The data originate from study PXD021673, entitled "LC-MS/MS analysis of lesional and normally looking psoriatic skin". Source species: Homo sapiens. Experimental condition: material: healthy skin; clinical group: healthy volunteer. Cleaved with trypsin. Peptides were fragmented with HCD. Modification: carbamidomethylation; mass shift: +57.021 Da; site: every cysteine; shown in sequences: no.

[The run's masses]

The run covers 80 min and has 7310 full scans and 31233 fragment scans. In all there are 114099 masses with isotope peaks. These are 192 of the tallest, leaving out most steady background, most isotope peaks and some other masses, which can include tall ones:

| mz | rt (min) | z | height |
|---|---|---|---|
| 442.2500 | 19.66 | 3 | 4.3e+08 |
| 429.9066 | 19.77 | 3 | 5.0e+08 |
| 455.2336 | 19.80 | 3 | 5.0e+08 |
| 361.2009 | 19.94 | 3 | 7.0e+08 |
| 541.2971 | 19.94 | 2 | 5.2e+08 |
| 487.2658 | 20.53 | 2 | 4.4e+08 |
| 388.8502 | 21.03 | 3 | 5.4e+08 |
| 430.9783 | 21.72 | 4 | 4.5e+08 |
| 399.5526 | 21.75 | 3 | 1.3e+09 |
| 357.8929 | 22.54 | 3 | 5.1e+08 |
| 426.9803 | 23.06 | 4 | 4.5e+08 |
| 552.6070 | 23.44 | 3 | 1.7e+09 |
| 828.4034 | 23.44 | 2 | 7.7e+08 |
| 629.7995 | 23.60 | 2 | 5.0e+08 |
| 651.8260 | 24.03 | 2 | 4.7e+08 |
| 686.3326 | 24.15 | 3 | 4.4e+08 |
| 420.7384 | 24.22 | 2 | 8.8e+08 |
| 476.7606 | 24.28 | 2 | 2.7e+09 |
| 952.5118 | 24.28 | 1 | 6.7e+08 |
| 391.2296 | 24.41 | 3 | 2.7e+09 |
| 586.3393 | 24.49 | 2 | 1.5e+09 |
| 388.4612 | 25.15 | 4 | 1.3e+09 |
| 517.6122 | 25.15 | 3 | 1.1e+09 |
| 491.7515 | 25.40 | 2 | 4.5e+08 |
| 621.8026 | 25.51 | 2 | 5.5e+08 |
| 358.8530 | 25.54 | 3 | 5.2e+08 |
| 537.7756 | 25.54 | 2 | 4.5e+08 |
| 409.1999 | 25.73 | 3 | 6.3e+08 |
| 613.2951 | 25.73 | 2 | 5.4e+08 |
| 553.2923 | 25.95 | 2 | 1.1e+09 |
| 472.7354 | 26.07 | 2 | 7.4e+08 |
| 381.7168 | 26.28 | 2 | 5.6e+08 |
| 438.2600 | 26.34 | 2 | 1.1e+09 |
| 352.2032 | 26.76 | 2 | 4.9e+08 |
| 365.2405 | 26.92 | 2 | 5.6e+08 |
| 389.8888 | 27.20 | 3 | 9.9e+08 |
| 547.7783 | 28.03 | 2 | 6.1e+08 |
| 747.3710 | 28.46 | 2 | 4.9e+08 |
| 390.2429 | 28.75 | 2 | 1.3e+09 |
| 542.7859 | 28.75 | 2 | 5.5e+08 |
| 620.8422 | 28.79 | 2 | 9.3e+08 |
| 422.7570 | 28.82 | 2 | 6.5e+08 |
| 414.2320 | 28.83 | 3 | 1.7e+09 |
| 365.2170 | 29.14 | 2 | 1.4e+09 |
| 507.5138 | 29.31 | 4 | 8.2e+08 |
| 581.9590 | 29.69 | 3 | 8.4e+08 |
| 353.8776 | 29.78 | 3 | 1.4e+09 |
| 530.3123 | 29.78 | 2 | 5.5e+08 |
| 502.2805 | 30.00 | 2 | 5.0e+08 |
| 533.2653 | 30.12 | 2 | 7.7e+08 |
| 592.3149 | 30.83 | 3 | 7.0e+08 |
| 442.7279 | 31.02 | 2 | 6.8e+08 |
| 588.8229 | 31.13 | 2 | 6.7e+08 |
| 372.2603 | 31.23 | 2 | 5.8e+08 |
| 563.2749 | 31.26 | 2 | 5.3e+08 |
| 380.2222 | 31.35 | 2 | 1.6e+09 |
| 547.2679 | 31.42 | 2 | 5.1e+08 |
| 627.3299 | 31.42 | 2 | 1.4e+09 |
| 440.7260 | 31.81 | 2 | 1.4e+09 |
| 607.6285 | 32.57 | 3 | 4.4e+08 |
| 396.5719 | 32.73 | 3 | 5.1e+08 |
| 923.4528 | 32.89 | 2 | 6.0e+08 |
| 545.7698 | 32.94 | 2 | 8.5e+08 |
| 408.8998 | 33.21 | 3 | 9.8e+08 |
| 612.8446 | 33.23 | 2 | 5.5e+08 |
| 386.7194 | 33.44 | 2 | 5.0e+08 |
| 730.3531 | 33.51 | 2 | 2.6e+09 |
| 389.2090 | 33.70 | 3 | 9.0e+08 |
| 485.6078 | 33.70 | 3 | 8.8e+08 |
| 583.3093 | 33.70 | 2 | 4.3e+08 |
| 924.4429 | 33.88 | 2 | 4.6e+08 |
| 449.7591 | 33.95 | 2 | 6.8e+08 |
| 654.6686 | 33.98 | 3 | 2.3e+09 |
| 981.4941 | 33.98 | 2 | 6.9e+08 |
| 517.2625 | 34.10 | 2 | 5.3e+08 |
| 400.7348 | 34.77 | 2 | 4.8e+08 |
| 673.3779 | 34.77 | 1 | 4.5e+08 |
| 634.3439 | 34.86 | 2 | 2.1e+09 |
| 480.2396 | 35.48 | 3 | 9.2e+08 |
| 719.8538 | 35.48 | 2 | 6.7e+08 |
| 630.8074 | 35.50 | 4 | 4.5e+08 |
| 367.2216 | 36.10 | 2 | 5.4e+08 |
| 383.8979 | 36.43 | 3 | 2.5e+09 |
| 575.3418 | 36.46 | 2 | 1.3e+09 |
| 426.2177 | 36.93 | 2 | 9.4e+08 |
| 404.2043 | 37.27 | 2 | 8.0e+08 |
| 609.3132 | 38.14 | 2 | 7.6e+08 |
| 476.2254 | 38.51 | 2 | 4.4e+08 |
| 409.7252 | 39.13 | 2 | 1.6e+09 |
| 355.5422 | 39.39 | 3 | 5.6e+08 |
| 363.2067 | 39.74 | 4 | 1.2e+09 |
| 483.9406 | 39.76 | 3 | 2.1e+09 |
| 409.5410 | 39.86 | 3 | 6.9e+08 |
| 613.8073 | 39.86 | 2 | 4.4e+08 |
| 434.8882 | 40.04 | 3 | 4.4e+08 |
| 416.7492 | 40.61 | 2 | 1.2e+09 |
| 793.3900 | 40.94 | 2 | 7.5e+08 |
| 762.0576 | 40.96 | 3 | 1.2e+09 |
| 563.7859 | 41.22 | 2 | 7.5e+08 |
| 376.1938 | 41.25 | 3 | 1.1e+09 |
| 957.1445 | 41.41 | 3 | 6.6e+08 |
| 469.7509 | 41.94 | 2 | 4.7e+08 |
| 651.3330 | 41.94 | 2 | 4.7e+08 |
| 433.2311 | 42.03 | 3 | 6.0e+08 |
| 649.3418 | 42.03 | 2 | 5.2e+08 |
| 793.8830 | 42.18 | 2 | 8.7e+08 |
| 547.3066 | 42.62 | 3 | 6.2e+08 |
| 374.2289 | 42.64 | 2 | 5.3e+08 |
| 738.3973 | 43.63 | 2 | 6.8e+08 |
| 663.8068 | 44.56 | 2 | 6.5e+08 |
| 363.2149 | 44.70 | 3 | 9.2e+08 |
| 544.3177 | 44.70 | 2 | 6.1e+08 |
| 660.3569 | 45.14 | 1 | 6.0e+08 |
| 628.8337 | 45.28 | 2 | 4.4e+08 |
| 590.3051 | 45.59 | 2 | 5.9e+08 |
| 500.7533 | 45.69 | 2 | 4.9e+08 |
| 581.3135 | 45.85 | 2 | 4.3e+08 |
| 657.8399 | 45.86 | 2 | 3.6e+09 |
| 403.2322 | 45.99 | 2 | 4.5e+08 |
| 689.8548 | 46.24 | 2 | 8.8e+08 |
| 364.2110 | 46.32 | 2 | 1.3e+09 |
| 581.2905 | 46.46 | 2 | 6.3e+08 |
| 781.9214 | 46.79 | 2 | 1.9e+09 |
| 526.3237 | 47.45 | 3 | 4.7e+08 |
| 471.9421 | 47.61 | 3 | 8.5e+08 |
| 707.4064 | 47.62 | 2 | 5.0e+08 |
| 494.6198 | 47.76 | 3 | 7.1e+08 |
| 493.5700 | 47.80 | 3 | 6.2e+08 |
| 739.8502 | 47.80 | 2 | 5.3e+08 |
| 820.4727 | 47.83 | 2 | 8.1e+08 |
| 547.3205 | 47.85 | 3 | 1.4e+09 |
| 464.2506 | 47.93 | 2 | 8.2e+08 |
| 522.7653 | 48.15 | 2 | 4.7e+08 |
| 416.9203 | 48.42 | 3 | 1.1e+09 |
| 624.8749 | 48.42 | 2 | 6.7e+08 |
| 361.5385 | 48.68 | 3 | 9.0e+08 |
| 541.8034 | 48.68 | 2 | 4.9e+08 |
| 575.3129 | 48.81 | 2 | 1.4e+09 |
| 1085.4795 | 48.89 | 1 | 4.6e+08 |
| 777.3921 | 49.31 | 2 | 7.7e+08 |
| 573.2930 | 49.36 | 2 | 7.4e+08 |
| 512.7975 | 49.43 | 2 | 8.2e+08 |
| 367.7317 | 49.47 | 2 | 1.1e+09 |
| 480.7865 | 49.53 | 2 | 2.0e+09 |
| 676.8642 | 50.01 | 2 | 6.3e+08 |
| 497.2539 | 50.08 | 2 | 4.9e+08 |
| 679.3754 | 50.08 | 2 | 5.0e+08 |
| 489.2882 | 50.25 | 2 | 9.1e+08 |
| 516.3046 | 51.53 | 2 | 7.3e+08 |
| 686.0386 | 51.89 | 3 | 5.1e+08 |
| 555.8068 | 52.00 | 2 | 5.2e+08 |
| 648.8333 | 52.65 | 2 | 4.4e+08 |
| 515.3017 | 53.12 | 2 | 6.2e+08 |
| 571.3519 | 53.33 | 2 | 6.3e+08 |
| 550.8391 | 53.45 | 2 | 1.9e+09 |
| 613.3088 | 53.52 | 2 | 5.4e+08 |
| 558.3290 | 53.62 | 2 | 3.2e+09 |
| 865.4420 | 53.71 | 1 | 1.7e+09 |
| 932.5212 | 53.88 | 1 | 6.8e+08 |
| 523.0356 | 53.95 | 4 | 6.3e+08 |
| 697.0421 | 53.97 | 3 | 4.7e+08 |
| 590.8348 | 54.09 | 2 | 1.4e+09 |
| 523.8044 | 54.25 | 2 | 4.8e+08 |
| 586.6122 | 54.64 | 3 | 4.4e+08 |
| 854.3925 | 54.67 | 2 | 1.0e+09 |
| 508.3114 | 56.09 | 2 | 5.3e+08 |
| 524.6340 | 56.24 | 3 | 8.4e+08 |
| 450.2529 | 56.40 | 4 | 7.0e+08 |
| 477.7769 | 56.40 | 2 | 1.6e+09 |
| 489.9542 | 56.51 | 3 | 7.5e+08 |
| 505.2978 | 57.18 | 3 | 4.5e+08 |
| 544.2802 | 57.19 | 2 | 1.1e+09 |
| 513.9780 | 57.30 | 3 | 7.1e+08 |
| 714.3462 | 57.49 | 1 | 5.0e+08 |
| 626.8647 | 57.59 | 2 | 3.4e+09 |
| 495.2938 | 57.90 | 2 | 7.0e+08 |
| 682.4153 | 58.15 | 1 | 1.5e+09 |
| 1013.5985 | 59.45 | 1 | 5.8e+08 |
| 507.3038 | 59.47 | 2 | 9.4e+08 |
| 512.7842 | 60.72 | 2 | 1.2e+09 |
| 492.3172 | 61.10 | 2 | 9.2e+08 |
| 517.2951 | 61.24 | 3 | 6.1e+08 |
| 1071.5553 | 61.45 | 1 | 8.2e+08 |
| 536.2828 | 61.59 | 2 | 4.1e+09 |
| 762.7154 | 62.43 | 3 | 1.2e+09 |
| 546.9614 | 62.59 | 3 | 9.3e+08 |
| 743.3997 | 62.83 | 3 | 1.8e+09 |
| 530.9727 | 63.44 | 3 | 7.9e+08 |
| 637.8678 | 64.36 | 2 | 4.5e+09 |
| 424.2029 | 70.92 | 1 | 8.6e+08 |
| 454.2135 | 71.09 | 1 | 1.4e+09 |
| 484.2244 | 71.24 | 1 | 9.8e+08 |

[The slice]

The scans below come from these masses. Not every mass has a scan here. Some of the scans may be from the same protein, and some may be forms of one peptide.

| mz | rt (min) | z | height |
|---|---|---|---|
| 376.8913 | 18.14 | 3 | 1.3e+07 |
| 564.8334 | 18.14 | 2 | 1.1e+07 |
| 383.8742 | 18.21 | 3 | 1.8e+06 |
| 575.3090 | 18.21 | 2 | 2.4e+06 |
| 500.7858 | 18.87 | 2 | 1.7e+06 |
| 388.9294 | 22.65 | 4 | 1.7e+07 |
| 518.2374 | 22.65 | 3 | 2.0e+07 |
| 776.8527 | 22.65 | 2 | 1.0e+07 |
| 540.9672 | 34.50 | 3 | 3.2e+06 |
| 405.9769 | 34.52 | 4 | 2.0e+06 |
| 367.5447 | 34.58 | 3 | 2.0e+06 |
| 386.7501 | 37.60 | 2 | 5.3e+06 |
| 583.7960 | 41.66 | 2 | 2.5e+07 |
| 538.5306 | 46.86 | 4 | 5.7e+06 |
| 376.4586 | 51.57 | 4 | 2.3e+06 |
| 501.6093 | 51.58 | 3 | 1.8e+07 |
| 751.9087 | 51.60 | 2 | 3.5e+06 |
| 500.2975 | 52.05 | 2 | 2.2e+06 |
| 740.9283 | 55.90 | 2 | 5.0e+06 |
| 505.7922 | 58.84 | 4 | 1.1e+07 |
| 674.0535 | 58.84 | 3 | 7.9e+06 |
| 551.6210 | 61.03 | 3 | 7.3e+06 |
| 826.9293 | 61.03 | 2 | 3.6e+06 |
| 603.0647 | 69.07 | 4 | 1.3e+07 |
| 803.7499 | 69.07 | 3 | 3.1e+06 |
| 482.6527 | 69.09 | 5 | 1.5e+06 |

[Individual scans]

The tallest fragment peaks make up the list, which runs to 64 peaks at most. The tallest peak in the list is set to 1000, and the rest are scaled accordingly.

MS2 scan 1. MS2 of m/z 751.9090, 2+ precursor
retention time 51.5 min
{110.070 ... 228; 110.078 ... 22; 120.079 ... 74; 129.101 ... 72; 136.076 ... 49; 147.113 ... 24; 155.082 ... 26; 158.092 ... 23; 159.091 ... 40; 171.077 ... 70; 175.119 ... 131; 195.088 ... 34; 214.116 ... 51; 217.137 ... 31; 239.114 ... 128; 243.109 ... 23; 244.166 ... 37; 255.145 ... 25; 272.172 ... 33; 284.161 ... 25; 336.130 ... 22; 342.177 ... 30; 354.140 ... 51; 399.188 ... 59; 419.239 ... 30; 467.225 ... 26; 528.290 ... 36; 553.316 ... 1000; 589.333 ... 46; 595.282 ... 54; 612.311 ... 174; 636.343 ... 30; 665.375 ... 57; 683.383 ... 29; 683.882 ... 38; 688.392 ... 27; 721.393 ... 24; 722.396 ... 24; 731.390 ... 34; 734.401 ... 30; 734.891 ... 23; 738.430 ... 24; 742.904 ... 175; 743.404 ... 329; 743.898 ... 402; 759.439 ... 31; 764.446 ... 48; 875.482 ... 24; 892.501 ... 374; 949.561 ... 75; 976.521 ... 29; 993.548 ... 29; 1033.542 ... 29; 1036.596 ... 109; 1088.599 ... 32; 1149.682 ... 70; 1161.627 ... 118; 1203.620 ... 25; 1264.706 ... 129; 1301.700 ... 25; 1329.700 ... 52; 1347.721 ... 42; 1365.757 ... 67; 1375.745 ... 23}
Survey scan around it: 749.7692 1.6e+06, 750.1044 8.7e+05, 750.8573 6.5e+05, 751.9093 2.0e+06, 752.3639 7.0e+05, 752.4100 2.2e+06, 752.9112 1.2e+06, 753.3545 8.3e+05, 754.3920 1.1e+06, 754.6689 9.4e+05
Ion assignments: 175.12 is y1 +R, 272.17 is y2 +P, 419.24 is y3 +F, 665.38 is y5 +FV, 764.45 is y6 +V, 949.56 is y8 +GK, 1036.60 is y9 +S, 1149.68 is y10 +L, 1264.71 is y11 +D, 1365.76 is y12 +T, 683.38 is y12++, 239.11 is b2 +HT, 354.14 is b3 +D, 467.23 is b4 +L, 158.09 is y1-NH3, 255.15 is y2-NH3, 336.13 is b3-H2O, 742.90 is parent-H2O++, 743.40 is parent-NH3++, 110.07 is immonium H, 120.08 is immonium F, 683.88 is y12++ isotope
Proposed sequence: HTDLSGKVFVFPR
Confidence: almost certain, 99%
Protein: Serum amyloid P-component (APCS, P02743)

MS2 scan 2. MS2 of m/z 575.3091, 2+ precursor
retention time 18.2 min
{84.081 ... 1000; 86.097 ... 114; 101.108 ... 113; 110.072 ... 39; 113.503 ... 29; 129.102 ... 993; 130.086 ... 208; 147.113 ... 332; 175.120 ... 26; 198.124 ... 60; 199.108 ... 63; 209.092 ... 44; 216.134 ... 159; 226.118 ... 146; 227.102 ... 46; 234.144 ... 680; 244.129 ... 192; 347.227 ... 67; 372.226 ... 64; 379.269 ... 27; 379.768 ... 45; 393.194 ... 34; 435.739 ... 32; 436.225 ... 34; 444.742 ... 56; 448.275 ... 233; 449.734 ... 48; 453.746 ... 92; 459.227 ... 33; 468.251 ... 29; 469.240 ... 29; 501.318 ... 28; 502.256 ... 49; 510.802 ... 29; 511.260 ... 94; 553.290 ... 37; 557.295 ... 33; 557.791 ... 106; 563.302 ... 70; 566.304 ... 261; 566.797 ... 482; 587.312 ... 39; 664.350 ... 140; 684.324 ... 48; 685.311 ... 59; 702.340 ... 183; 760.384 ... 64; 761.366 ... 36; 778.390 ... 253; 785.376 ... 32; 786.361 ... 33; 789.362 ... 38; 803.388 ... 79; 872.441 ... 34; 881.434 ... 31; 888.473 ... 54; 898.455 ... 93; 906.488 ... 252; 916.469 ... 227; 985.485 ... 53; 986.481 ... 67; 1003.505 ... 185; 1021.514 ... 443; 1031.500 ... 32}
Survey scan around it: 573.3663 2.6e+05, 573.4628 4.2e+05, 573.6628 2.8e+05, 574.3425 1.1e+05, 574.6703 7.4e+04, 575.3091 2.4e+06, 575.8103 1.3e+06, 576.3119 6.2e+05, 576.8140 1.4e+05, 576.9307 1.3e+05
Ion assignments: 147.11 is y1 +K, 234.14 is y2 +S, 347.23 is y3 +L, 448.28 is y4 +T, 563.30 is y5 +D, 664.35 is y6 +T, 778.39 is y7 +N, 906.49 is y8 +K, 453.75 is y8++, 1021.51 is y9 +D, 511.26 is y9++, 244.13 is b2 +KD, 372.23 is b3 +K, 587.31 is b5 +NT, 702.34 is b6 +D, 803.39 is b7 +T, 916.47 is b8 +L, 1003.51 is b9 +S, 502.26 is b9++, 129.10 is y1-H2O, 130.09 is y1-NH3, 760.38 is y7-H2O, 761.37 is y7-NH3, 888.47 is y8-H2O, 444.74 is y8-H2O++, 226.12 is b2-H2O, 227.10 is b2-NH3, 468.25 is b4-H2O, 469.24 is b4-NH3, 684.32 is b6-H2O, 685.31 is b6-NH3, 785.38 is b7-H2O, 786.36 is b7-NH3, 393.19 is b7-H2O++, 898.46 is b8-H2O, 449.73 is b8-H2O++, 985.49 is b9-H2O, 986.48 is b9-NH3, 101.11 is a1, 216.13 is a2, 566.30 is parent-H2O++, 566.80 is parent-NH3++, 84.08 is immonium K-NH3, 86.10 is immonium L/I
Proposed sequence: KDKNTDTLSK
Confidence: almost certain, 99%
Protein: Filaggrin (FLG, P20930)

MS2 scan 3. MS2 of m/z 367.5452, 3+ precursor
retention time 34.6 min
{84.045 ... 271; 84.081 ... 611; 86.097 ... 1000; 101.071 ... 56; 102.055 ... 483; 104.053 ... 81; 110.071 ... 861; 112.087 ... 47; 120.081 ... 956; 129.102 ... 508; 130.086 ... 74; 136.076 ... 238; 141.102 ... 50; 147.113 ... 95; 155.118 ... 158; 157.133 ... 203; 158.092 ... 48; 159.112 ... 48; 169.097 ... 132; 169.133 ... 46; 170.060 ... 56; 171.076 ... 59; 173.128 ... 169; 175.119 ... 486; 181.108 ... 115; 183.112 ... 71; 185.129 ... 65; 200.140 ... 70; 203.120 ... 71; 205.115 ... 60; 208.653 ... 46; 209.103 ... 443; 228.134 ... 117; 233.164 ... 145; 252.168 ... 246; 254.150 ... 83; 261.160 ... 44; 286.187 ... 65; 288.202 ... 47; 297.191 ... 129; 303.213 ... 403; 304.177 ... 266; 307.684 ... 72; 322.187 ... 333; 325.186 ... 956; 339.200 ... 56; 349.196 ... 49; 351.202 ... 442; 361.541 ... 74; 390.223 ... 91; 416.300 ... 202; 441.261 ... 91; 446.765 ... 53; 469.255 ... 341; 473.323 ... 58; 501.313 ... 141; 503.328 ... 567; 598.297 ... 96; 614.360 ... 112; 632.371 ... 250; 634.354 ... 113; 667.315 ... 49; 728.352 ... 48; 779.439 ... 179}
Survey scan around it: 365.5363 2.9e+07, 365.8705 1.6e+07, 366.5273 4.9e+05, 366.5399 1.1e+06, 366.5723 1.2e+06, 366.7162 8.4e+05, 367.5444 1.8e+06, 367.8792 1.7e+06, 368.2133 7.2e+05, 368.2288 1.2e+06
Ion assignments: 175.12 is y1 +R, 303.21 is y2 +K, 416.30 is y3 +I, 208.65 is y3++, 503.33 is y4 +S, 252.17 is y4++, 632.37 is y5 +E, 779.44 is y6 +F, 390.22 is y6++, 446.77 is y7++ +L, 209.10 is b2 +HA, 322.19 is b3 +L, 469.26 is b4 +F, 598.30 is b5 +E, 158.09 is y1-NH3, 286.19 is y2-NH3, 200.14 is y3-NH3++, 614.36 is y5-H2O, 307.68 is y5-H2O++, 304.18 is b3-H2O, 667.32 is b6-H2O, 181.11 is a2, 441.26 is a4, 361.54 is parent-H2O+++, 157.13 is internal AL-CO, 185.13 is internal AL, 233.16 is internal LF-CO, 261.16 is internal LF, 84.05 is immonium E-H2O, 84.08 is immonium K-NH3, 86.10 is immonium L/I, 102.06 is immonium E, 110.07 is immonium H, 112.09 is immonium R-NH3, 120.08 is immonium F
Proposed sequence: HALFESIKR
Confidence: almost certain, 99%
Protein: Keratinocyte differentiation-associated protein (KRTDAP, P60985) (or a close relative)

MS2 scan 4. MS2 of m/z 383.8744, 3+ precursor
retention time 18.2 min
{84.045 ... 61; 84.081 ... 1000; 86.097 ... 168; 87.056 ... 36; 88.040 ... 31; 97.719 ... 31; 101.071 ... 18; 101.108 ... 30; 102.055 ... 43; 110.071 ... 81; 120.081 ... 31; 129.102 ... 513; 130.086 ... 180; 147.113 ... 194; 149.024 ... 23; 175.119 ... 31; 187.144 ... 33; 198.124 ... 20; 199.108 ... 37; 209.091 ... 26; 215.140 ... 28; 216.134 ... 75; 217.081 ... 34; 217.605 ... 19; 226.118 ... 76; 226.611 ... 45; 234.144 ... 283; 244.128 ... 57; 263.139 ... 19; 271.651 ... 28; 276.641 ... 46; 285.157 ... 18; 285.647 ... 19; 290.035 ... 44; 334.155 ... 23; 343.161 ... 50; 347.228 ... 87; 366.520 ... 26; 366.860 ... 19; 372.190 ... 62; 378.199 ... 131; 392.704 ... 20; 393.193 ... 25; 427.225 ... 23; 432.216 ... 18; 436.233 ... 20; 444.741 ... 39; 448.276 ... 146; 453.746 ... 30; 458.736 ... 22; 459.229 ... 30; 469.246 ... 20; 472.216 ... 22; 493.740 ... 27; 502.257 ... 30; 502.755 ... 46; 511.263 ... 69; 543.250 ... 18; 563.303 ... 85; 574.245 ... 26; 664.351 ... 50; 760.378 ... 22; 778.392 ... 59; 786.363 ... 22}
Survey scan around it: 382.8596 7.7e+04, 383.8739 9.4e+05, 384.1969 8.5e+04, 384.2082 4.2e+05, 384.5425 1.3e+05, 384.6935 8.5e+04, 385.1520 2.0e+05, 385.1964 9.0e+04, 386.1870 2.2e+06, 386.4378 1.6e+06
The same neutral mass as scan 2, in a different charge state and at about the same time. Shared peaks include scan 2's y2, y3, y4, y5, y6, y7, y8++ and y9++.
Ion assignments: 147.11 is y1 +K, 234.14 is y2 +S, 347.23 is y3 +L, 448.28 is y4 +T, 563.30 is y5 +D, 664.35 is y6 +T, 778.39 is y7 +N, 453.75 is y8++ +K, 511.26 is y9++ +D, 244.13 is b2 +KD, 458.74 is b8++, 502.26 is b9++ +S, 129.10 is y1-H2O, 130.09 is y1-NH3, 760.38 is y7-H2O, 444.74 is y8-H2O++, 226.12 is b2-H2O, 285.16 is b5-H2O++, 285.65 is b5-NH3++, 343.16 is b6-NH3++, 786.36 is b7-NH3, 393.19 is b7-H2O++, 493.74 is b9-NH3++, 101.11 is a1, 216.13 is a2, 378.20 is parent-NH3+++, 187.14 is internal TL-CO, 215.14 is internal TL, 217.08 is internal TD, 84.08 is immonium K-NH3, 86.10 is immonium L/I, 87.06 is immonium N, 88.04 is immonium D
Proposed sequence: KDKNTDTLSK
Confidence: almost certain, 99%
Protein: Filaggrin (FLG, P20930)

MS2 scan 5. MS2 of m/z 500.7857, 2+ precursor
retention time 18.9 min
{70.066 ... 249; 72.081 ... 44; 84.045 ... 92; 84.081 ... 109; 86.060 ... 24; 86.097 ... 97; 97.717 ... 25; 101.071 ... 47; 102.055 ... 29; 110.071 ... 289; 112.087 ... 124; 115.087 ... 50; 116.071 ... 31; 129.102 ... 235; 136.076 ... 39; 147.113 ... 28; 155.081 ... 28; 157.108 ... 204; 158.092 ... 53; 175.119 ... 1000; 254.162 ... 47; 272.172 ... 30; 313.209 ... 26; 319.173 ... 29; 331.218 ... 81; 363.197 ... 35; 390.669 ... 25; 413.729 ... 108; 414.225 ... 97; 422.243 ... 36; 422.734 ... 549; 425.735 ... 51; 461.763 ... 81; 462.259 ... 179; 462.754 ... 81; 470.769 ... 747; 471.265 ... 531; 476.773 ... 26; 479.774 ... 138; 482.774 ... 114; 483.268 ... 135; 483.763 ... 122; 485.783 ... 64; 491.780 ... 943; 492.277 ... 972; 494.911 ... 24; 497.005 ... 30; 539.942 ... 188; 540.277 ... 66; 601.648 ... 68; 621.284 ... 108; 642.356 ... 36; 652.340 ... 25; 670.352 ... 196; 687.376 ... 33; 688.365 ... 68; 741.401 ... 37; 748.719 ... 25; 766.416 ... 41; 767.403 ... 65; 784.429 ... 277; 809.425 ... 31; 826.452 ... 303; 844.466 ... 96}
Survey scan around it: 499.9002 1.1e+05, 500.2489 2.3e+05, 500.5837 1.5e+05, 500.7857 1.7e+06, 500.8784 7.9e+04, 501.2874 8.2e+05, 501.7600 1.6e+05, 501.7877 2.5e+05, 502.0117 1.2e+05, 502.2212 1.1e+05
Ion assignments: 175.12 is y1 +R, 331.22 is y2 +R, 844.47 is y7, 422.73 is y7++, 254.16 is b2 +RP, 670.35 is b6, 826.45 is b7 +R, 413.73 is b7++, 157.11 is y1-H2O, 158.09 is y1-NH3, 313.21 is y2-H2O, 414.23 is y7-NH3++, 652.34 is b6-H2O, 809.43 is b7-NH3, 642.36 is a6, 491.78 is parent-H2O++, 492.28 is parent-NH3++, 70.07 is immonium P, 84.05 is immonium E-H2O, 86.10 is immonium L/I, 102.06 is immonium E, 112.09 is immonium R-NH3
Proposed sequence: RPSSLERR
Confidence: highly likely, 90%
Protein: Filaggrin (FLG, P20930)

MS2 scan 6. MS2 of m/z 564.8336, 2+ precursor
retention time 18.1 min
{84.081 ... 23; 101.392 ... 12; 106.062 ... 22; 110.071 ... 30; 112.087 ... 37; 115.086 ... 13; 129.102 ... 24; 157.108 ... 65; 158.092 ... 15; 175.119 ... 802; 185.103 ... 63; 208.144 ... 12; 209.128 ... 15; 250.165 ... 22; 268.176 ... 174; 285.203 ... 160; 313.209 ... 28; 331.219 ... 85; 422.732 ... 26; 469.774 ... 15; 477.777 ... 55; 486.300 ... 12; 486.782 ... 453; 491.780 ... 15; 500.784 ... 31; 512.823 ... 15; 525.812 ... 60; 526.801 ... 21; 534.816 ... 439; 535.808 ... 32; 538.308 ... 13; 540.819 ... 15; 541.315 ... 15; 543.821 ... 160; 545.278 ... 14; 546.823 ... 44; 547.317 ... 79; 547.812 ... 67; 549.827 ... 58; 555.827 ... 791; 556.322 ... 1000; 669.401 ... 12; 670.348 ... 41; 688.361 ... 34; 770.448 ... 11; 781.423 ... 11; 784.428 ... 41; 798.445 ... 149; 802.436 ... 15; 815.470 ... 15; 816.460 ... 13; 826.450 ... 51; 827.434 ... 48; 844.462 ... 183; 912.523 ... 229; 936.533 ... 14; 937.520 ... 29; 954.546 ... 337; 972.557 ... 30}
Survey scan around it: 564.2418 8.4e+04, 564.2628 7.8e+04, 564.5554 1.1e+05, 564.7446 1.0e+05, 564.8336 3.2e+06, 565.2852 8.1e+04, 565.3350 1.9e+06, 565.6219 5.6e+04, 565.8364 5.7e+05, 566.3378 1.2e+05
Against scan 5, this peptide measures about 128.10 Da heavier. The peaks in common include that scan's y1, y2, y7 and y7++. Moved by the same mass, divided by the ion's charge: scan 5's b6 to 798.45 (b7 here), b7 to 954.55 (b8 here), b7++ to 477.78 (b8++ here).
Ion assignments: 175.12 is y1 +R, 331.22 is y2 +R, 844.46 is y7, 422.73 is y7++, 500.78 is y8++ +R, 285.20 is b2 +KR, 556.32 is b5 +PSS, 669.40 is b6 +L, 798.45 is b7 +E, 954.55 is b8 +R, 477.78 is b8++, 157.11 is y1-H2O, 158.09 is y1-NH3, 313.21 is y2-H2O, 826.45 is y7-H2O, 827.43 is y7-NH3, 491.78 is y8-H2O++, 268.18 is b2-NH3, 538.31 is b5-H2O, 781.42 is b7-NH3, 936.53 is b8-H2O, 937.52 is b8-NH3, 770.45 is a7, 555.83 is parent-H2O++, 670.35 is internal PSSLER, 84.08 is immonium K-NH3, 112.09 is immonium R-NH3
Proposed sequence: KRPSSLERR
Confidence: almost certain, 99%
Protein: Filaggrin (FLG, P20930)

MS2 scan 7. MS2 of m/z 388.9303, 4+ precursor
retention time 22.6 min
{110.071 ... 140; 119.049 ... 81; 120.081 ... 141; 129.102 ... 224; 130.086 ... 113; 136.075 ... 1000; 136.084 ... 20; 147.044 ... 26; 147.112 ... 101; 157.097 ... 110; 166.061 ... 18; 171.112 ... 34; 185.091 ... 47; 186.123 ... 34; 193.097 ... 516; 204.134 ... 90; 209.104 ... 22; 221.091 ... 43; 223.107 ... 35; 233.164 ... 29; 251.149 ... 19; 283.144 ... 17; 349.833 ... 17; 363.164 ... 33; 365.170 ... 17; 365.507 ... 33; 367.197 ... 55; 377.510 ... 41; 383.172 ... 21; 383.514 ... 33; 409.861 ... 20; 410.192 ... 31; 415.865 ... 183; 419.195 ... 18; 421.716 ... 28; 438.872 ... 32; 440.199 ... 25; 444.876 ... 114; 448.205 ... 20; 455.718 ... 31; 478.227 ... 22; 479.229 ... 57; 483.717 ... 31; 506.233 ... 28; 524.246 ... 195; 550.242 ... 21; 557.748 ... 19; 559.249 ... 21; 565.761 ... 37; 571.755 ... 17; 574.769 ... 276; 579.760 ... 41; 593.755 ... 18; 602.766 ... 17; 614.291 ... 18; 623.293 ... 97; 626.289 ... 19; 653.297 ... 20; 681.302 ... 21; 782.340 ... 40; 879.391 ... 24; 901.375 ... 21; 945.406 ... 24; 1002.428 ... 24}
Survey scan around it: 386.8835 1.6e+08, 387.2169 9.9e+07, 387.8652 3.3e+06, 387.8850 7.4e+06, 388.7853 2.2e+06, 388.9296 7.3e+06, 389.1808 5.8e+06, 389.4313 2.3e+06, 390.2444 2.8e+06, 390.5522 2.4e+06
Ion assignments: 147.11 is y1 +K, 204.13 is y2 +G, 367.20 is y3 +Y, 455.72 is y7++, 524.25 is y8++ +H, 349.83 is y8+++, 574.77 is y9++ +T, 383.51 is y9+++, 623.29 is y10++ +P, 415.87 is y10+++, 444.88 is y11+++ +S, 221.09 is b2 +GY, 593.76 is b10++, 129.10 is y1-H2O, 130.09 is y1-NH3, 186.12 is y2-H2O, 478.23 is y4-H2O, 565.76 is y9-H2O++, 614.29 is y10-H2O++, 193.10 is a2, 157.10 is internal SP-CO, 185.09 is internal SP, 110.07 is immonium H, 136.08 is immonium Y
Proposed sequence: GYSPTHREEEYGK
Confidence: almost certain, 99%
Protein: Filaggrin (FLG, P20930)

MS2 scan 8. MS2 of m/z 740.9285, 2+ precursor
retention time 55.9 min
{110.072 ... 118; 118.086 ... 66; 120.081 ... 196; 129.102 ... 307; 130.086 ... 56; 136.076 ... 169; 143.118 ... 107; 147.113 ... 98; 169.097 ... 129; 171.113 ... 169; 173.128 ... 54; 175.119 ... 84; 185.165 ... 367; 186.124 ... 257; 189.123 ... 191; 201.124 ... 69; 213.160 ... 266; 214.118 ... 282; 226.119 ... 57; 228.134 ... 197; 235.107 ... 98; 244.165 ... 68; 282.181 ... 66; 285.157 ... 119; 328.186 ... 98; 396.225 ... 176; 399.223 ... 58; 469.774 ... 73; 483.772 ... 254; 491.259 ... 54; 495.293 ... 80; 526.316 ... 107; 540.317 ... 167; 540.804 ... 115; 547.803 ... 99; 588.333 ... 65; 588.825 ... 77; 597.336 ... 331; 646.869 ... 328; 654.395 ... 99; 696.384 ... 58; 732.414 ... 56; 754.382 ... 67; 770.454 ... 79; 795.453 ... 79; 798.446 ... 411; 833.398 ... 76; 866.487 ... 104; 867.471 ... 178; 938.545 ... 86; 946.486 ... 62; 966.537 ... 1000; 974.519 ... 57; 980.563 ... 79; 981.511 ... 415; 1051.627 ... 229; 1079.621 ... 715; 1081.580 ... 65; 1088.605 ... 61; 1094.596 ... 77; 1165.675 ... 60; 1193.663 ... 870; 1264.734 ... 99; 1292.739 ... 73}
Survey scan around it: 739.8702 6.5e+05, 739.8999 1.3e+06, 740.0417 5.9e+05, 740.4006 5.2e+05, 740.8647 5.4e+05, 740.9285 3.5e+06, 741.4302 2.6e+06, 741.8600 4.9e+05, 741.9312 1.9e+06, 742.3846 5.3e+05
Ion assignments: 118.09 is y1 +V, 189.12 is y2 +A, 213.16 is b2 +VL, 328.19 is b3 +D, 399.22 is b4 +A, 654.40 is b6 +VR, 798.45 is b8 +GS, 966.54 is b10 +PA, 483.77 is b10++, 1079.62 is b11 +I, 540.32 is b11++, 1193.66 is b12 +N, 597.34 is b12++, 1292.74 is b13 +V, 646.87 is b13++, 171.11 is y2-H2O, 588.33 is b12-H2O++, 588.83 is b12-NH3++, 185.17 is a2, 770.45 is a8, 938.55 is a10, 1051.63 is a11, 1165.68 is a12, 1264.73 is a13, 732.41 is parent-NH3++, 169.10 is internal PA, 186.12 is internal NV-CO, 214.12 is internal NV, 228.13 is internal IN, 282.18 is internal PAI, 285.16 is internal NVA, 396.23 is internal PAIN, 495.29 is internal PAINV
Proposed sequence: VLDAVRGSPAINVAV
Confidence: almost certain, 99%
Protein: Transthyretin (TTR, P02766)

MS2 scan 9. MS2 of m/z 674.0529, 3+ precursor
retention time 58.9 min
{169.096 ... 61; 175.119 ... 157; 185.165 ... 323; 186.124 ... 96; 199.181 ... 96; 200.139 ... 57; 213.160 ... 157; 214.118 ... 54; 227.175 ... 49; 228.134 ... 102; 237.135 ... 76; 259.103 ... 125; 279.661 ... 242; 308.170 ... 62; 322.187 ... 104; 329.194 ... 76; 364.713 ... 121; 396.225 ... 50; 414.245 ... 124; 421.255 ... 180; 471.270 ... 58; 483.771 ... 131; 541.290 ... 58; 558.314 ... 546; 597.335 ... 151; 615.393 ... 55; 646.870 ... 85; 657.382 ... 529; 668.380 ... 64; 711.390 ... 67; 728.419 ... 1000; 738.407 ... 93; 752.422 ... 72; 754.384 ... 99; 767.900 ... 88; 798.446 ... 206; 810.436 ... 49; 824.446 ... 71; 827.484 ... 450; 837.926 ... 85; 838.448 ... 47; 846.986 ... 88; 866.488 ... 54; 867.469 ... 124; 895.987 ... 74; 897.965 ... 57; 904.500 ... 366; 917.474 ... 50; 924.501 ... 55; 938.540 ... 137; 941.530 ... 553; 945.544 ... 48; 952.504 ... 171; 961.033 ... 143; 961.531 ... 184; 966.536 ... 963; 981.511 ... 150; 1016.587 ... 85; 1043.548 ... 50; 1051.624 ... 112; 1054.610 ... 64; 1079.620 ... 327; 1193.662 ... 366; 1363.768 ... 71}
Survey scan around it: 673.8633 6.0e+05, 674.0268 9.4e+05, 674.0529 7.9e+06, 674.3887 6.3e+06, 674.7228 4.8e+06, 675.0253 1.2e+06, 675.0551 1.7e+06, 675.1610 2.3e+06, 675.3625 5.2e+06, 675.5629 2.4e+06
Compared with scan 8, the neutral mass is about 539.29 Da heavier. The peaks in common include that scan's b2, b8, b10, b10++, b11, b12, b12++ and b13++. Moved by the same mass: scan 8's y1 to 657.38 (y5 here), y2 to 728.42 (y6 here).
Ion assignments: 175.12 is y1 +R, 322.19 is y2 +F, 421.26 is y3 +V, 558.31 is y4 +H, 279.66 is y4++, 657.38 is y5 +V, 329.19 is y5++, 728.42 is y6 +A, 364.71 is y6++, 827.48 is y7 +V, 414.25 is y7++, 941.53 is y8 +N, 471.27 is y8++, 1054.61 is y9 +I, 846.99 is y16++, 904.50 is y17++ +D, 961.03 is y18++ +L, 213.16 is b2 +VL, 798.45 is b8, 966.54 is b10 +PA, 483.77 is b10++, 1079.62 is b11 +I, 1193.66 is b12 +N, 597.34 is b12++, 646.87 is b13++ +V, 1363.77 is b14 +A, 541.29 is y4-NH3, 711.39 is y6-NH3, 924.50 is y8-NH3, 895.99 is y17-NH3++, 185.17 is a2, 938.54 is a10, 1051.62 is a11, 668.38 is parent-NH3+++, 169.10 is internal PA, 186.12 is internal NV-CO, 200.14 is internal IN-CO, 214.12 is internal NV, 228.13 is internal IN, 237.14 is internal VH, 308.17 is internal AVH, 396.23 is internal PAIN, 961.53 is y18++ isotope
Proposed sequence: VLDAVRGSPAINVAVHVFR
Confidence: almost certain, 99%
Protein: Transthyretin (TTR, P02766)

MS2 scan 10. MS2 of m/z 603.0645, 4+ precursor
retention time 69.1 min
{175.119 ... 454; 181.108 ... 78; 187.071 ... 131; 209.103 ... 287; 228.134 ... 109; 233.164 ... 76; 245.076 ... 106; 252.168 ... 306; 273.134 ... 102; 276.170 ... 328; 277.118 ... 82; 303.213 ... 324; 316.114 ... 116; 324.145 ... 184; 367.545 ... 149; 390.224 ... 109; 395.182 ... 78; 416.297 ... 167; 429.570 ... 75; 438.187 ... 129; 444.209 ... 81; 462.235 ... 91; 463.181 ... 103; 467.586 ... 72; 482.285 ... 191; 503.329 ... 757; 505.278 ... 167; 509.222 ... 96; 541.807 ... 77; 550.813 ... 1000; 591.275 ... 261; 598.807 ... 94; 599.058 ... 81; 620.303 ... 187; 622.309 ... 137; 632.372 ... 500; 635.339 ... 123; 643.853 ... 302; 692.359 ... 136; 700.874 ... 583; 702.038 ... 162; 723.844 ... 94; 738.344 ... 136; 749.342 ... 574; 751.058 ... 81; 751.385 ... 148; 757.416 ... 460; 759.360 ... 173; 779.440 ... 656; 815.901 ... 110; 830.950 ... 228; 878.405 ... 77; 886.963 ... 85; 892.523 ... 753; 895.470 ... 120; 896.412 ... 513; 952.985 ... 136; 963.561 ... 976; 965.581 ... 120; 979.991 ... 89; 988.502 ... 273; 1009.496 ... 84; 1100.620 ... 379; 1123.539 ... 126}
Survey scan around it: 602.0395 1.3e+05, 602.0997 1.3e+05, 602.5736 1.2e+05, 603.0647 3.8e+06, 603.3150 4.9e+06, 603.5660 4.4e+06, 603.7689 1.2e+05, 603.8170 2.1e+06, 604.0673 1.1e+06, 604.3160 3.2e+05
Compared with scan 3, this peptide measures about 1308.62 Da heavier. Recurring here: scan 3's y1, y2, y3, y4, y4++, y5, y6 and y6++.
Ion assignments: 175.12 is y1 +R, 303.21 is y2 +K, 416.30 is y3 +I, 503.33 is y4 +S, 252.17 is y4++, 632.37 is y5 +E, 779.44 is y6 +F, 390.22 is y6++, 892.52 is y7 +L, 963.56 is y8 +A, 482.29 is y8++, 1100.62 is y9 +H, 550.81 is y9++, 367.55 is y9+++, 643.85 is y10++ +W, 429.57 is y10+++, 700.87 is y11++ +N, 467.59 is y11+++, 757.42 is y12++ +L, 830.95 is y13++ +F, 895.47 is y14++ +E, 952.99 is y15++ +D, 988.50 is y16++ +A, 702.04 is y17+++ +K, 751.06 is y18+++ +F, 505.28 is b5, 620.30 is b6 +D, 749.34 is b7 +E, 896.41 is b8 +F, 1009.50 is b9 +L, 1123.54 is b10 +N, 723.84 is b12++ +WH, 759.36 is b13++ +A, 815.90 is b14++ +L, 541.81 is y9-H2O++, 635.34 is y10-NH3++, 692.36 is y11-NH3++, 886.96 is y14-NH3++, 979.99 is y16-NH3++, 878.41 is b8-H2O, 598.81 is parent-NH3++++, 181.11 is internal HA-CO, 187.07 is internal AD, 209.10 is internal HA, 228.13 is internal LN, 245.08 is internal DE, 276.17 is internal FK, 277.12 is internal EF, 316.11 is internal ADE, 324.15 is internal WH, 395.18 is internal WHA, 438.19 is internal NWH, 444.21 is internal KADE, 462.24 is internal FKAD, 463.18 is internal ADEF, 509.22 is internal NWHA, 599.06 is parent-NH3++++ isotope
Proposed sequence: SAFKADEFLNWHALFESIKR
Confidence: almost certain, 99%
Protein: Keratinocyte differentiation-associated protein (KRTDAP, P60985) (or a close relative)

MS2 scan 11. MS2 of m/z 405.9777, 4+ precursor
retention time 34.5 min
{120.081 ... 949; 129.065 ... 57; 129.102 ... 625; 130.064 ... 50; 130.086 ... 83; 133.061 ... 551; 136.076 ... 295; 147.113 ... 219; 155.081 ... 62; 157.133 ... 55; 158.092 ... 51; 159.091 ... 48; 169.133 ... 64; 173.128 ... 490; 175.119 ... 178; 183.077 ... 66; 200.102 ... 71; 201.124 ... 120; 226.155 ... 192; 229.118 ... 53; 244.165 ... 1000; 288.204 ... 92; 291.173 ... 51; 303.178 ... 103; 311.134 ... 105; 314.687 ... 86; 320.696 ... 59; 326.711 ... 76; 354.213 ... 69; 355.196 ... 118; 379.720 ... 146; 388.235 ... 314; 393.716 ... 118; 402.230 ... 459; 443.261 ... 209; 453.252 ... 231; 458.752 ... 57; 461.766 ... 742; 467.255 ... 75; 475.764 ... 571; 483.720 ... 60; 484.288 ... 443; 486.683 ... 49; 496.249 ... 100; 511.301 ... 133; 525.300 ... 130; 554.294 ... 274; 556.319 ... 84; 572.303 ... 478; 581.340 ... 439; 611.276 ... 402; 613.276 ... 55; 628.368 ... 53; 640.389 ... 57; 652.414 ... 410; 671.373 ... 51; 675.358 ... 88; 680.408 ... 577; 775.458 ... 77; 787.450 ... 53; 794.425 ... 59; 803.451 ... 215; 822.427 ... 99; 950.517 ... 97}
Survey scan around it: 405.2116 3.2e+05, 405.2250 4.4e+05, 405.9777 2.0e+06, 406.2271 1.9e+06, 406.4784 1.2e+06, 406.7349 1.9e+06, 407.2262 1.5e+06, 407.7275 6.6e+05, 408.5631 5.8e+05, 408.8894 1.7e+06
Ion assignments: 147.11 is y1 +K, 244.17 is y2 +P, 443.26 is y4 +AQ, 572.30 is y5 +E, 671.37 is y6 +V, 640.39 is b6, 320.70 is b6++, 803.45 is b7 +Y, 402.23 is b7++, 950.52 is b8 +F, 475.76 is b8++, 525.30 is b9++ +V, 129.10 is y1-H2O, 130.09 is y1-NH3, 226.16 is y2-H2O, 354.21 is y3-H2O, 355.20 is y3-NH3, 554.29 is y5-H2O, 393.72 is b7-NH3++, 467.26 is b8-NH3++, 775.46 is a7, 200.10 is internal AQ, 201.12 is internal VE-CO, 229.12 is internal VE, 120.08 is immonium F, 136.08 is immonium Y
Proposed sequence: KGLRQGYFVEAQPK
Confidence: almost certain, 99%
Protein: Serum amyloid P-component (APCS, P02743)

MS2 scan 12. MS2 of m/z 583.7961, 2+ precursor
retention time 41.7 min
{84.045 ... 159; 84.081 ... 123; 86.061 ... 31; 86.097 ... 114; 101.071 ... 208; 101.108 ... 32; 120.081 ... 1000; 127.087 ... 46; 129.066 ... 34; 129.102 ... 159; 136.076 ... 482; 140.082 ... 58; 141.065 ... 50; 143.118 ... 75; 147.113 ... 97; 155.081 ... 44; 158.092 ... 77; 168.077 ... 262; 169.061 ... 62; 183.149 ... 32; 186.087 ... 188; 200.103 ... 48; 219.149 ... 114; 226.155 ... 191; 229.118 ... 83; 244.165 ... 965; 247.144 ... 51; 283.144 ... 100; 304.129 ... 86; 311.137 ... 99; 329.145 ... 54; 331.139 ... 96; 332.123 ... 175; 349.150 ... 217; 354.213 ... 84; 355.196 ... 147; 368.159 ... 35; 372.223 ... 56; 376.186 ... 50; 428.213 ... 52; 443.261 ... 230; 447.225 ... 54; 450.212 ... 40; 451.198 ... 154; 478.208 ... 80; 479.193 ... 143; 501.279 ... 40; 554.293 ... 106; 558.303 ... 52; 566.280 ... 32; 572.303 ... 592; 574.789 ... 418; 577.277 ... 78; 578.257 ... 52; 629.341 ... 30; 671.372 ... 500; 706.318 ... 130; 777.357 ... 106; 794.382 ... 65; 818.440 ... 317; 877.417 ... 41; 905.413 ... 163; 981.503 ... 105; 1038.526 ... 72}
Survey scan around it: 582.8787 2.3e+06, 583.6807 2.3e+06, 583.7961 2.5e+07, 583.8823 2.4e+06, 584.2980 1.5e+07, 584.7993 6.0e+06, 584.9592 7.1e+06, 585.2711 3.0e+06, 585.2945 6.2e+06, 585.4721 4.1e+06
Relative to scan 11, this peptide measures about 454.30 Da lighter. Recurring here: scan 11's y1, y2, y4, y5 and y6. Shifted by that mass: that scan's b6 to 186.09 (b2 here), b7 to 349.15 (b3 here).
Ion assignments: 147.11 is y1 +K, 244.17 is y2 +P, 372.22 is y3 +Q, 443.26 is y4 +A, 572.30 is y5 +E, 671.37 is y6 +V, 818.44 is y7 +F, 981.50 is y8 +Y, 1038.53 is y9 +G, 186.09 is b2 +QG, 349.15 is b3 +Y, 129.10 is y1-H2O, 226.16 is y2-H2O, 354.21 is y3-H2O, 355.20 is y3-NH3, 554.29 is y5-H2O, 168.08 is b2-H2O, 169.06 is b2-NH3, 331.14 is b3-H2O, 332.12 is b3-NH3, 478.21 is b4-H2O, 479.19 is b4-NH3, 577.28 is b5-H2O, 578.26 is b5-NH3, 706.32 is b6-H2O, 777.36 is b7-H2O, 905.41 is b8-H2O, 101.07 is a1, 158.09 is a2, 574.79 is parent-H2O++, 200.10 is internal AQ, 219.15 is internal FV-CO, 229.12 is internal VE, 247.14 is internal FV, 283.14 is internal YF-CO, 311.14 is internal YF, 329.15 is internal EAQ, 368.16 is internal GYF, 376.19 is internal FVE, 428.21 is internal VEAQ, 447.23 is internal FVEA, 84.05 is immonium E-H2O, 84.08 is immonium K-NH3, 101.11 is immonium K, 120.08 is immonium F, 136.08 is immonium Y
Proposed sequence: QGYFVEAQPK
Confidence: almost certain, 99%
Protein: Serum amyloid P-component (APCS, P02743)

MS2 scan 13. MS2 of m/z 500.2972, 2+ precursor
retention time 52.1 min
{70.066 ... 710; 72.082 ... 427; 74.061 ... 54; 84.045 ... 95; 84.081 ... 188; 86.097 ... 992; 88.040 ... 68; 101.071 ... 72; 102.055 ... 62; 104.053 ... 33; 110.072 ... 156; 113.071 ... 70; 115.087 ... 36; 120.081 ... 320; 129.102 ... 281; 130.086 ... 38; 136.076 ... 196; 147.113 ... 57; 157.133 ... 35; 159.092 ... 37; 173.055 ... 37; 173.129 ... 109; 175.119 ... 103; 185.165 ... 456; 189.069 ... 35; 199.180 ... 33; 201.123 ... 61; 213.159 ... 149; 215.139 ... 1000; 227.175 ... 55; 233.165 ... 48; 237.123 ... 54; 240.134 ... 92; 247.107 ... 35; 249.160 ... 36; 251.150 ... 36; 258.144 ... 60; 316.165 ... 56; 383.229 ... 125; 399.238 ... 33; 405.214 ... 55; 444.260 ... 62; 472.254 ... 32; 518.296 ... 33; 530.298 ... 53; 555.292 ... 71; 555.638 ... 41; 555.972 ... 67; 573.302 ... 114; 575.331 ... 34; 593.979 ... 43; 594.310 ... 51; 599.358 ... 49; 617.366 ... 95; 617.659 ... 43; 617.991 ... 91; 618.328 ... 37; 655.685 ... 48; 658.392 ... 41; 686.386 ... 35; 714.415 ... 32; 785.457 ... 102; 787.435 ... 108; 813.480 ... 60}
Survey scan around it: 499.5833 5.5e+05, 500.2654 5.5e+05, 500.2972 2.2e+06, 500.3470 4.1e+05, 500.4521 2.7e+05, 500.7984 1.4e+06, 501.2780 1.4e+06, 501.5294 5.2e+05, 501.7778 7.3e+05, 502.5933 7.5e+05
Ion assignments: 215.14 is y2 +PV, 383.23 is y4 +PA, 530.30 is y5 +F, 658.39 is y6 +K, 787.44 is y7 +E, 213.16 is b2 +VI, 617.37 is b5 +EKF, 714.42 is b6 +P, 785.46 is b7 +A, 599.36 is b5-H2O, 185.17 is a2, 240.13 is internal EK-H2O, 258.14 is internal EK, 316.17 is internal FPA, 405.21 is internal EKF, 444.26 is internal KFPA, 518.30 is internal IEKF, 70.07 is immonium P, 72.08 is immonium V, 84.05 is immonium E-H2O, 84.08 is immonium K-NH3, 86.10 is immonium L/I, 102.06 is immonium E, 120.08 is immonium F
Proposed sequence: VIEKFPAPV
Confidence: almost certain, 99%
Protein: Serum amyloid P-component (APCS, P02743)

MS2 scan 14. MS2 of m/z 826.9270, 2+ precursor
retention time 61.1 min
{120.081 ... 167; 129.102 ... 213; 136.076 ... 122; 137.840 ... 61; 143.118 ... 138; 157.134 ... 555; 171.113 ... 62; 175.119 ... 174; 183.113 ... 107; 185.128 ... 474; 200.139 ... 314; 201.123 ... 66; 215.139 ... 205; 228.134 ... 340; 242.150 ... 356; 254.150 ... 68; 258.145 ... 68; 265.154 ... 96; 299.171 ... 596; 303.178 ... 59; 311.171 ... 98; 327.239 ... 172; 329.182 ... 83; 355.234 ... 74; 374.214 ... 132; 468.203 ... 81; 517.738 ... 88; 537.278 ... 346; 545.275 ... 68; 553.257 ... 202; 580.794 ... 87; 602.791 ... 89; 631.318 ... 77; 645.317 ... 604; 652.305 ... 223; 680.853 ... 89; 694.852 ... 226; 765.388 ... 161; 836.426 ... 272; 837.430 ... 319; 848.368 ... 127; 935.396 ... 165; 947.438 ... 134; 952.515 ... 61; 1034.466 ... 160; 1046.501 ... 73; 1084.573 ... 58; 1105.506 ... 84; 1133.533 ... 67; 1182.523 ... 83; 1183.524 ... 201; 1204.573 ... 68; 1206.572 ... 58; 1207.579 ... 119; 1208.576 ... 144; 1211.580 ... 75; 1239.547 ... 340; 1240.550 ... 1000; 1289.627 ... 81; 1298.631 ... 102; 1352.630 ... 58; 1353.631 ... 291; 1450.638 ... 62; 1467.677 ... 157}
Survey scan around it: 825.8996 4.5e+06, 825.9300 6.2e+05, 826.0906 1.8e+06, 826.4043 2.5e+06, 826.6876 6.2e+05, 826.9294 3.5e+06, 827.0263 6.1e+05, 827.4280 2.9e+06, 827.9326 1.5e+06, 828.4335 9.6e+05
Ion assignments: 265.15 is y2 +VF, 1211.58 is y10, 185.13 is b2 +AL, 242.15 is b3 +G, 355.23 is b4 +I, 545.28 is b10++, 580.79 is b11++ +A, 1289.63 is b12 +E, 645.32 is b12++, 694.85 is b13++ +V, 157.13 is a2, 327.24 is a4, 258.15 is internal GIS, 120.08 is immonium F
Proposed sequence: ALGISPFHEHAEVVF
Confidence: almost certain, 99%
Protein: Transthyretin (TTR, P02766)

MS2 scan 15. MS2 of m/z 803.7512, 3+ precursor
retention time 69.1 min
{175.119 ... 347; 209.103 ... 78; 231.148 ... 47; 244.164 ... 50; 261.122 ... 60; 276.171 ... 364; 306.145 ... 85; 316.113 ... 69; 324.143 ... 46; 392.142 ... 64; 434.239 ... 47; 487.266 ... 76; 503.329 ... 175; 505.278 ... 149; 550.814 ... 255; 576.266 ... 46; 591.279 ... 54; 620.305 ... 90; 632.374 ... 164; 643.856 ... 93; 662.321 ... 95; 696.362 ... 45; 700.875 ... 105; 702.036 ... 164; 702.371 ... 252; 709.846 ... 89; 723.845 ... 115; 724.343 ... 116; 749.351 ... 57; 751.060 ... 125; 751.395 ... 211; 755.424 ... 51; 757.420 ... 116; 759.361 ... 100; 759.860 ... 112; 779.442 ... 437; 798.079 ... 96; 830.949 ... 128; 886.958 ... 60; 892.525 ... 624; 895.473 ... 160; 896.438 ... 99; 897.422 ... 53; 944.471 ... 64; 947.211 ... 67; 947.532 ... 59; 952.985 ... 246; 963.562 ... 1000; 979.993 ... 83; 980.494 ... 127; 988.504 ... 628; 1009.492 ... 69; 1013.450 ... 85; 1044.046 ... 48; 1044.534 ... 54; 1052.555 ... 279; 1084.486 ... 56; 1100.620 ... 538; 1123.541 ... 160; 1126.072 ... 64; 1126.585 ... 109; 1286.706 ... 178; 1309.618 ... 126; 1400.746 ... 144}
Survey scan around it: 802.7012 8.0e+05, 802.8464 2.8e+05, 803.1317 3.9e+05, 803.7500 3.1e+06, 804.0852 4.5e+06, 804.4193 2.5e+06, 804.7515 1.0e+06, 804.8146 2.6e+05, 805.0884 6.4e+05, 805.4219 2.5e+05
Same neutral mass as scan 10, in a different charge state and at about the same time. The peaks in common include that scan's y11++, y12++, y13++, y14++, y15++, y16++, y17+++ and y18+++.
Ion assignments: 175.12 is y1 +R, 503.33 is y4 +SIK, 632.37 is y5 +E, 779.44 is y6 +F, 892.53 is y7 +L, 963.56 is y8 +A, 1100.62 is y9 +H, 550.81 is y9++, 1286.71 is y10 +W, 643.86 is y10++, 1400.75 is y11 +N, 700.88 is y11++, 757.42 is y12++ +L, 830.95 is y13++ +F, 895.47 is y14++ +E, 952.99 is y15++ +D, 988.50 is y16++ +A, 1052.56 is y17++ +K, 702.04 is y17+++, 751.06 is y18+++ +F, 306.15 is b3 +SAF, 434.24 is b4 +K, 505.28 is b5 +A, 620.31 is b6 +D, 749.35 is b7 +E, 1009.49 is b9 +FL, 1123.54 is b10 +N, 1309.62 is b11 +W, 723.85 is b12++ +H, 759.36 is b13++ +A, 886.96 is y14-NH3++, 944.47 is y15-NH3++, 979.99 is y16-NH3++, 1044.05 is y17-NH3++, 487.27 is b5-H2O, 798.08 is parent-NH3+++, 209.10 is internal HA, 276.17 is internal FK, 316.11 is internal ADE, 324.14 is internal WH, 392.14 is internal DEF, 702.37 is y17+++ isotope, 724.34 is b12++ isotope, 751.40 is y18+++ isotope, 759.86 is b13++ isotope, 980.49 is y16-NH3++ isotope
Proposed sequence: SAFKADEFLNWHALFESIKR
Confidence: almost certain, 99%
Protein: Keratinocyte differentiation-associated protein (KRTDAP, P60985) (or a close relative)

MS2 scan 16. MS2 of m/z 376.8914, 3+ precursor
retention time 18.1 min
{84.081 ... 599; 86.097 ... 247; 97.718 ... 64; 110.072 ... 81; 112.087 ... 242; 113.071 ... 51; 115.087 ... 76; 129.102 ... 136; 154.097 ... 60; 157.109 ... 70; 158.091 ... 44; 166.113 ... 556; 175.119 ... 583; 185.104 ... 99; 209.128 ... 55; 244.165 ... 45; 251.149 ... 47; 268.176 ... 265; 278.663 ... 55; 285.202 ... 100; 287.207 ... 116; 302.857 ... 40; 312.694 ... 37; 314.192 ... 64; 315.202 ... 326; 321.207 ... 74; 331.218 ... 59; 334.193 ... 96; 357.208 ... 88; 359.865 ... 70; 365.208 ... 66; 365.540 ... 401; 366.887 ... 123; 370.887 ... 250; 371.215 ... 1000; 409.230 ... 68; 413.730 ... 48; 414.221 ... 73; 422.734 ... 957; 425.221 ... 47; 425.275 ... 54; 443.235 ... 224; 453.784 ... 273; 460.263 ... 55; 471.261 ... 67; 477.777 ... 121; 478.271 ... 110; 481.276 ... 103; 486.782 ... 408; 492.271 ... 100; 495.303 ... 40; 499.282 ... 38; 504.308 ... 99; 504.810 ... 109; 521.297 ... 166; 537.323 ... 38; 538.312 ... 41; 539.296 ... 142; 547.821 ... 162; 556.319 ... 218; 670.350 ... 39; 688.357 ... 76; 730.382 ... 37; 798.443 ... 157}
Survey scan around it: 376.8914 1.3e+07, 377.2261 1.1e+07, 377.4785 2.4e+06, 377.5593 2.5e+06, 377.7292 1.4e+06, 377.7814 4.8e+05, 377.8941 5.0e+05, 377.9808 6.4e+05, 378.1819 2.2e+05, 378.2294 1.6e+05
Same neutral mass as scan 6, in a different charge state and at about the same time. Shared peaks include scan 6's b2, b5, b7, b8++, y1, y2 and y7++.
Ion assignments: 175.12 is y1 +R, 331.22 is y2 +R, 166.11 is y2++, 460.26 is y3 +E, 422.73 is y7++, 334.19 is y8+++ +R, 285.20 is b2 +KR, 556.32 is b5 +PSS, 278.66 is b5++, 798.44 is b7 +LE, 477.78 is b8++ +R, 157.11 is y1-H2O, 158.09 is y1-NH3, 314.19 is y2-NH3, 443.24 is y3-NH3, 730.38 is y6-NH3, 413.73 is y7-H2O++, 414.22 is y7-NH3++, 492.27 is y8-NH3++, 268.18 is b2-NH3, 538.31 is b5-H2O, 539.30 is b5-NH3, 370.89 is parent-H2O+++, 371.22 is parent-NH3+++, 670.35 is internal PSSLER, 84.08 is immonium K-NH3, 86.10 is immonium L/I, 112.09 is immonium R-NH3
Proposed sequence: KRPSSLERR
Confidence: almost certain, 99%
Protein: Filaggrin (FLG, P20930)

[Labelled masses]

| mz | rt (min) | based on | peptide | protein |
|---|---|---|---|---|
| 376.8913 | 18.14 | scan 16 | KRPSSLERR | FLG |
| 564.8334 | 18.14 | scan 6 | KRPSSLERR | FLG |
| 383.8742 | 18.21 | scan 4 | KDKNTDTLSK | FLG |
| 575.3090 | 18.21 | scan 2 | KDKNTDTLSK | FLG |
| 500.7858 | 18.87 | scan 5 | RPSSLERR | FLG |
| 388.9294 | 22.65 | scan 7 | GYSPTHREEEYGK | FLG |
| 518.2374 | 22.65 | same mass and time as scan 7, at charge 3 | GYSPTHREEEYGK | FLG |
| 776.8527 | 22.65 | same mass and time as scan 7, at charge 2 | GYSPTHREEEYGK | FLG |
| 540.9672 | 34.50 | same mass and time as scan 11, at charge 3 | KGLRQGYFVEAQPK | APCS |
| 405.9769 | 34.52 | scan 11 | KGLRQGYFVEAQPK | APCS |
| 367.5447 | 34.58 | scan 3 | HALFESIKR | KRTDAP (or a close relative) |
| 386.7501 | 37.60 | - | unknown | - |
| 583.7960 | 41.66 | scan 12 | QGYFVEAQPK | APCS |
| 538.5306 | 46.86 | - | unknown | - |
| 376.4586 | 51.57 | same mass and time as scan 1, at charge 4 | HTDLSGKVFVFPR | APCS |
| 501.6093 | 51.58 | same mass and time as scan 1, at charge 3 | HTDLSGKVFVFPR | APCS |
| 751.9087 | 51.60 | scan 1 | HTDLSGKVFVFPR | APCS |
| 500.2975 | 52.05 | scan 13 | VIEKFPAPV | APCS |
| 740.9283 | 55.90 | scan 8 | VLDAVRGSPAINVAV | TTR |
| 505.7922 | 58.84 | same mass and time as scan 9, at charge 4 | VLDAVRGSPAINVAVHVFR | TTR |
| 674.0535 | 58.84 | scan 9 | VLDAVRGSPAINVAVHVFR | TTR |
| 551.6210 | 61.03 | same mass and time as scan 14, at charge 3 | ALGISPFHEHAEVVF | TTR |
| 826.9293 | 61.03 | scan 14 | ALGISPFHEHAEVVF | TTR |
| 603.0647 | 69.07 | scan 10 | SAFKADEFLNWHALFESIKR | KRTDAP (or a close relative) |
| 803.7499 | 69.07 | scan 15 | SAFKADEFLNWHALFESIKR | KRTDAP (or a close relative) |
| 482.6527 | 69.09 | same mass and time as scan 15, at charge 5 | SAFKADEFLNWHALFESIKR | KRTDAP (or a close relative) |

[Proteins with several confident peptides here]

- Scans 1, 11, 12 and 13: 4 peptides of Serum amyloid P-component (APCS, P02743). These scans cover residues 20-32, 103-111 and 136-149 of its 223 residues.
- Scans 2, 4, 5, 6, 7 and 16: 4 peptides of Filaggrin (FLG, P20930). These scans cover residues 21-30, 123-131 and 163-175 of its 4061 residues.
- Scans 3, 10 and 15: 2 peptides of Keratinocyte differentiation-associated protein (KRTDAP, P60985). These scans cover residues 56-75 of its 99 residues.
- Scans 8, 9 and 14: 3 peptides of Transthyretin (TTR, P02766). These scans cover residues 36-54 and 101-115 of its 147 residues.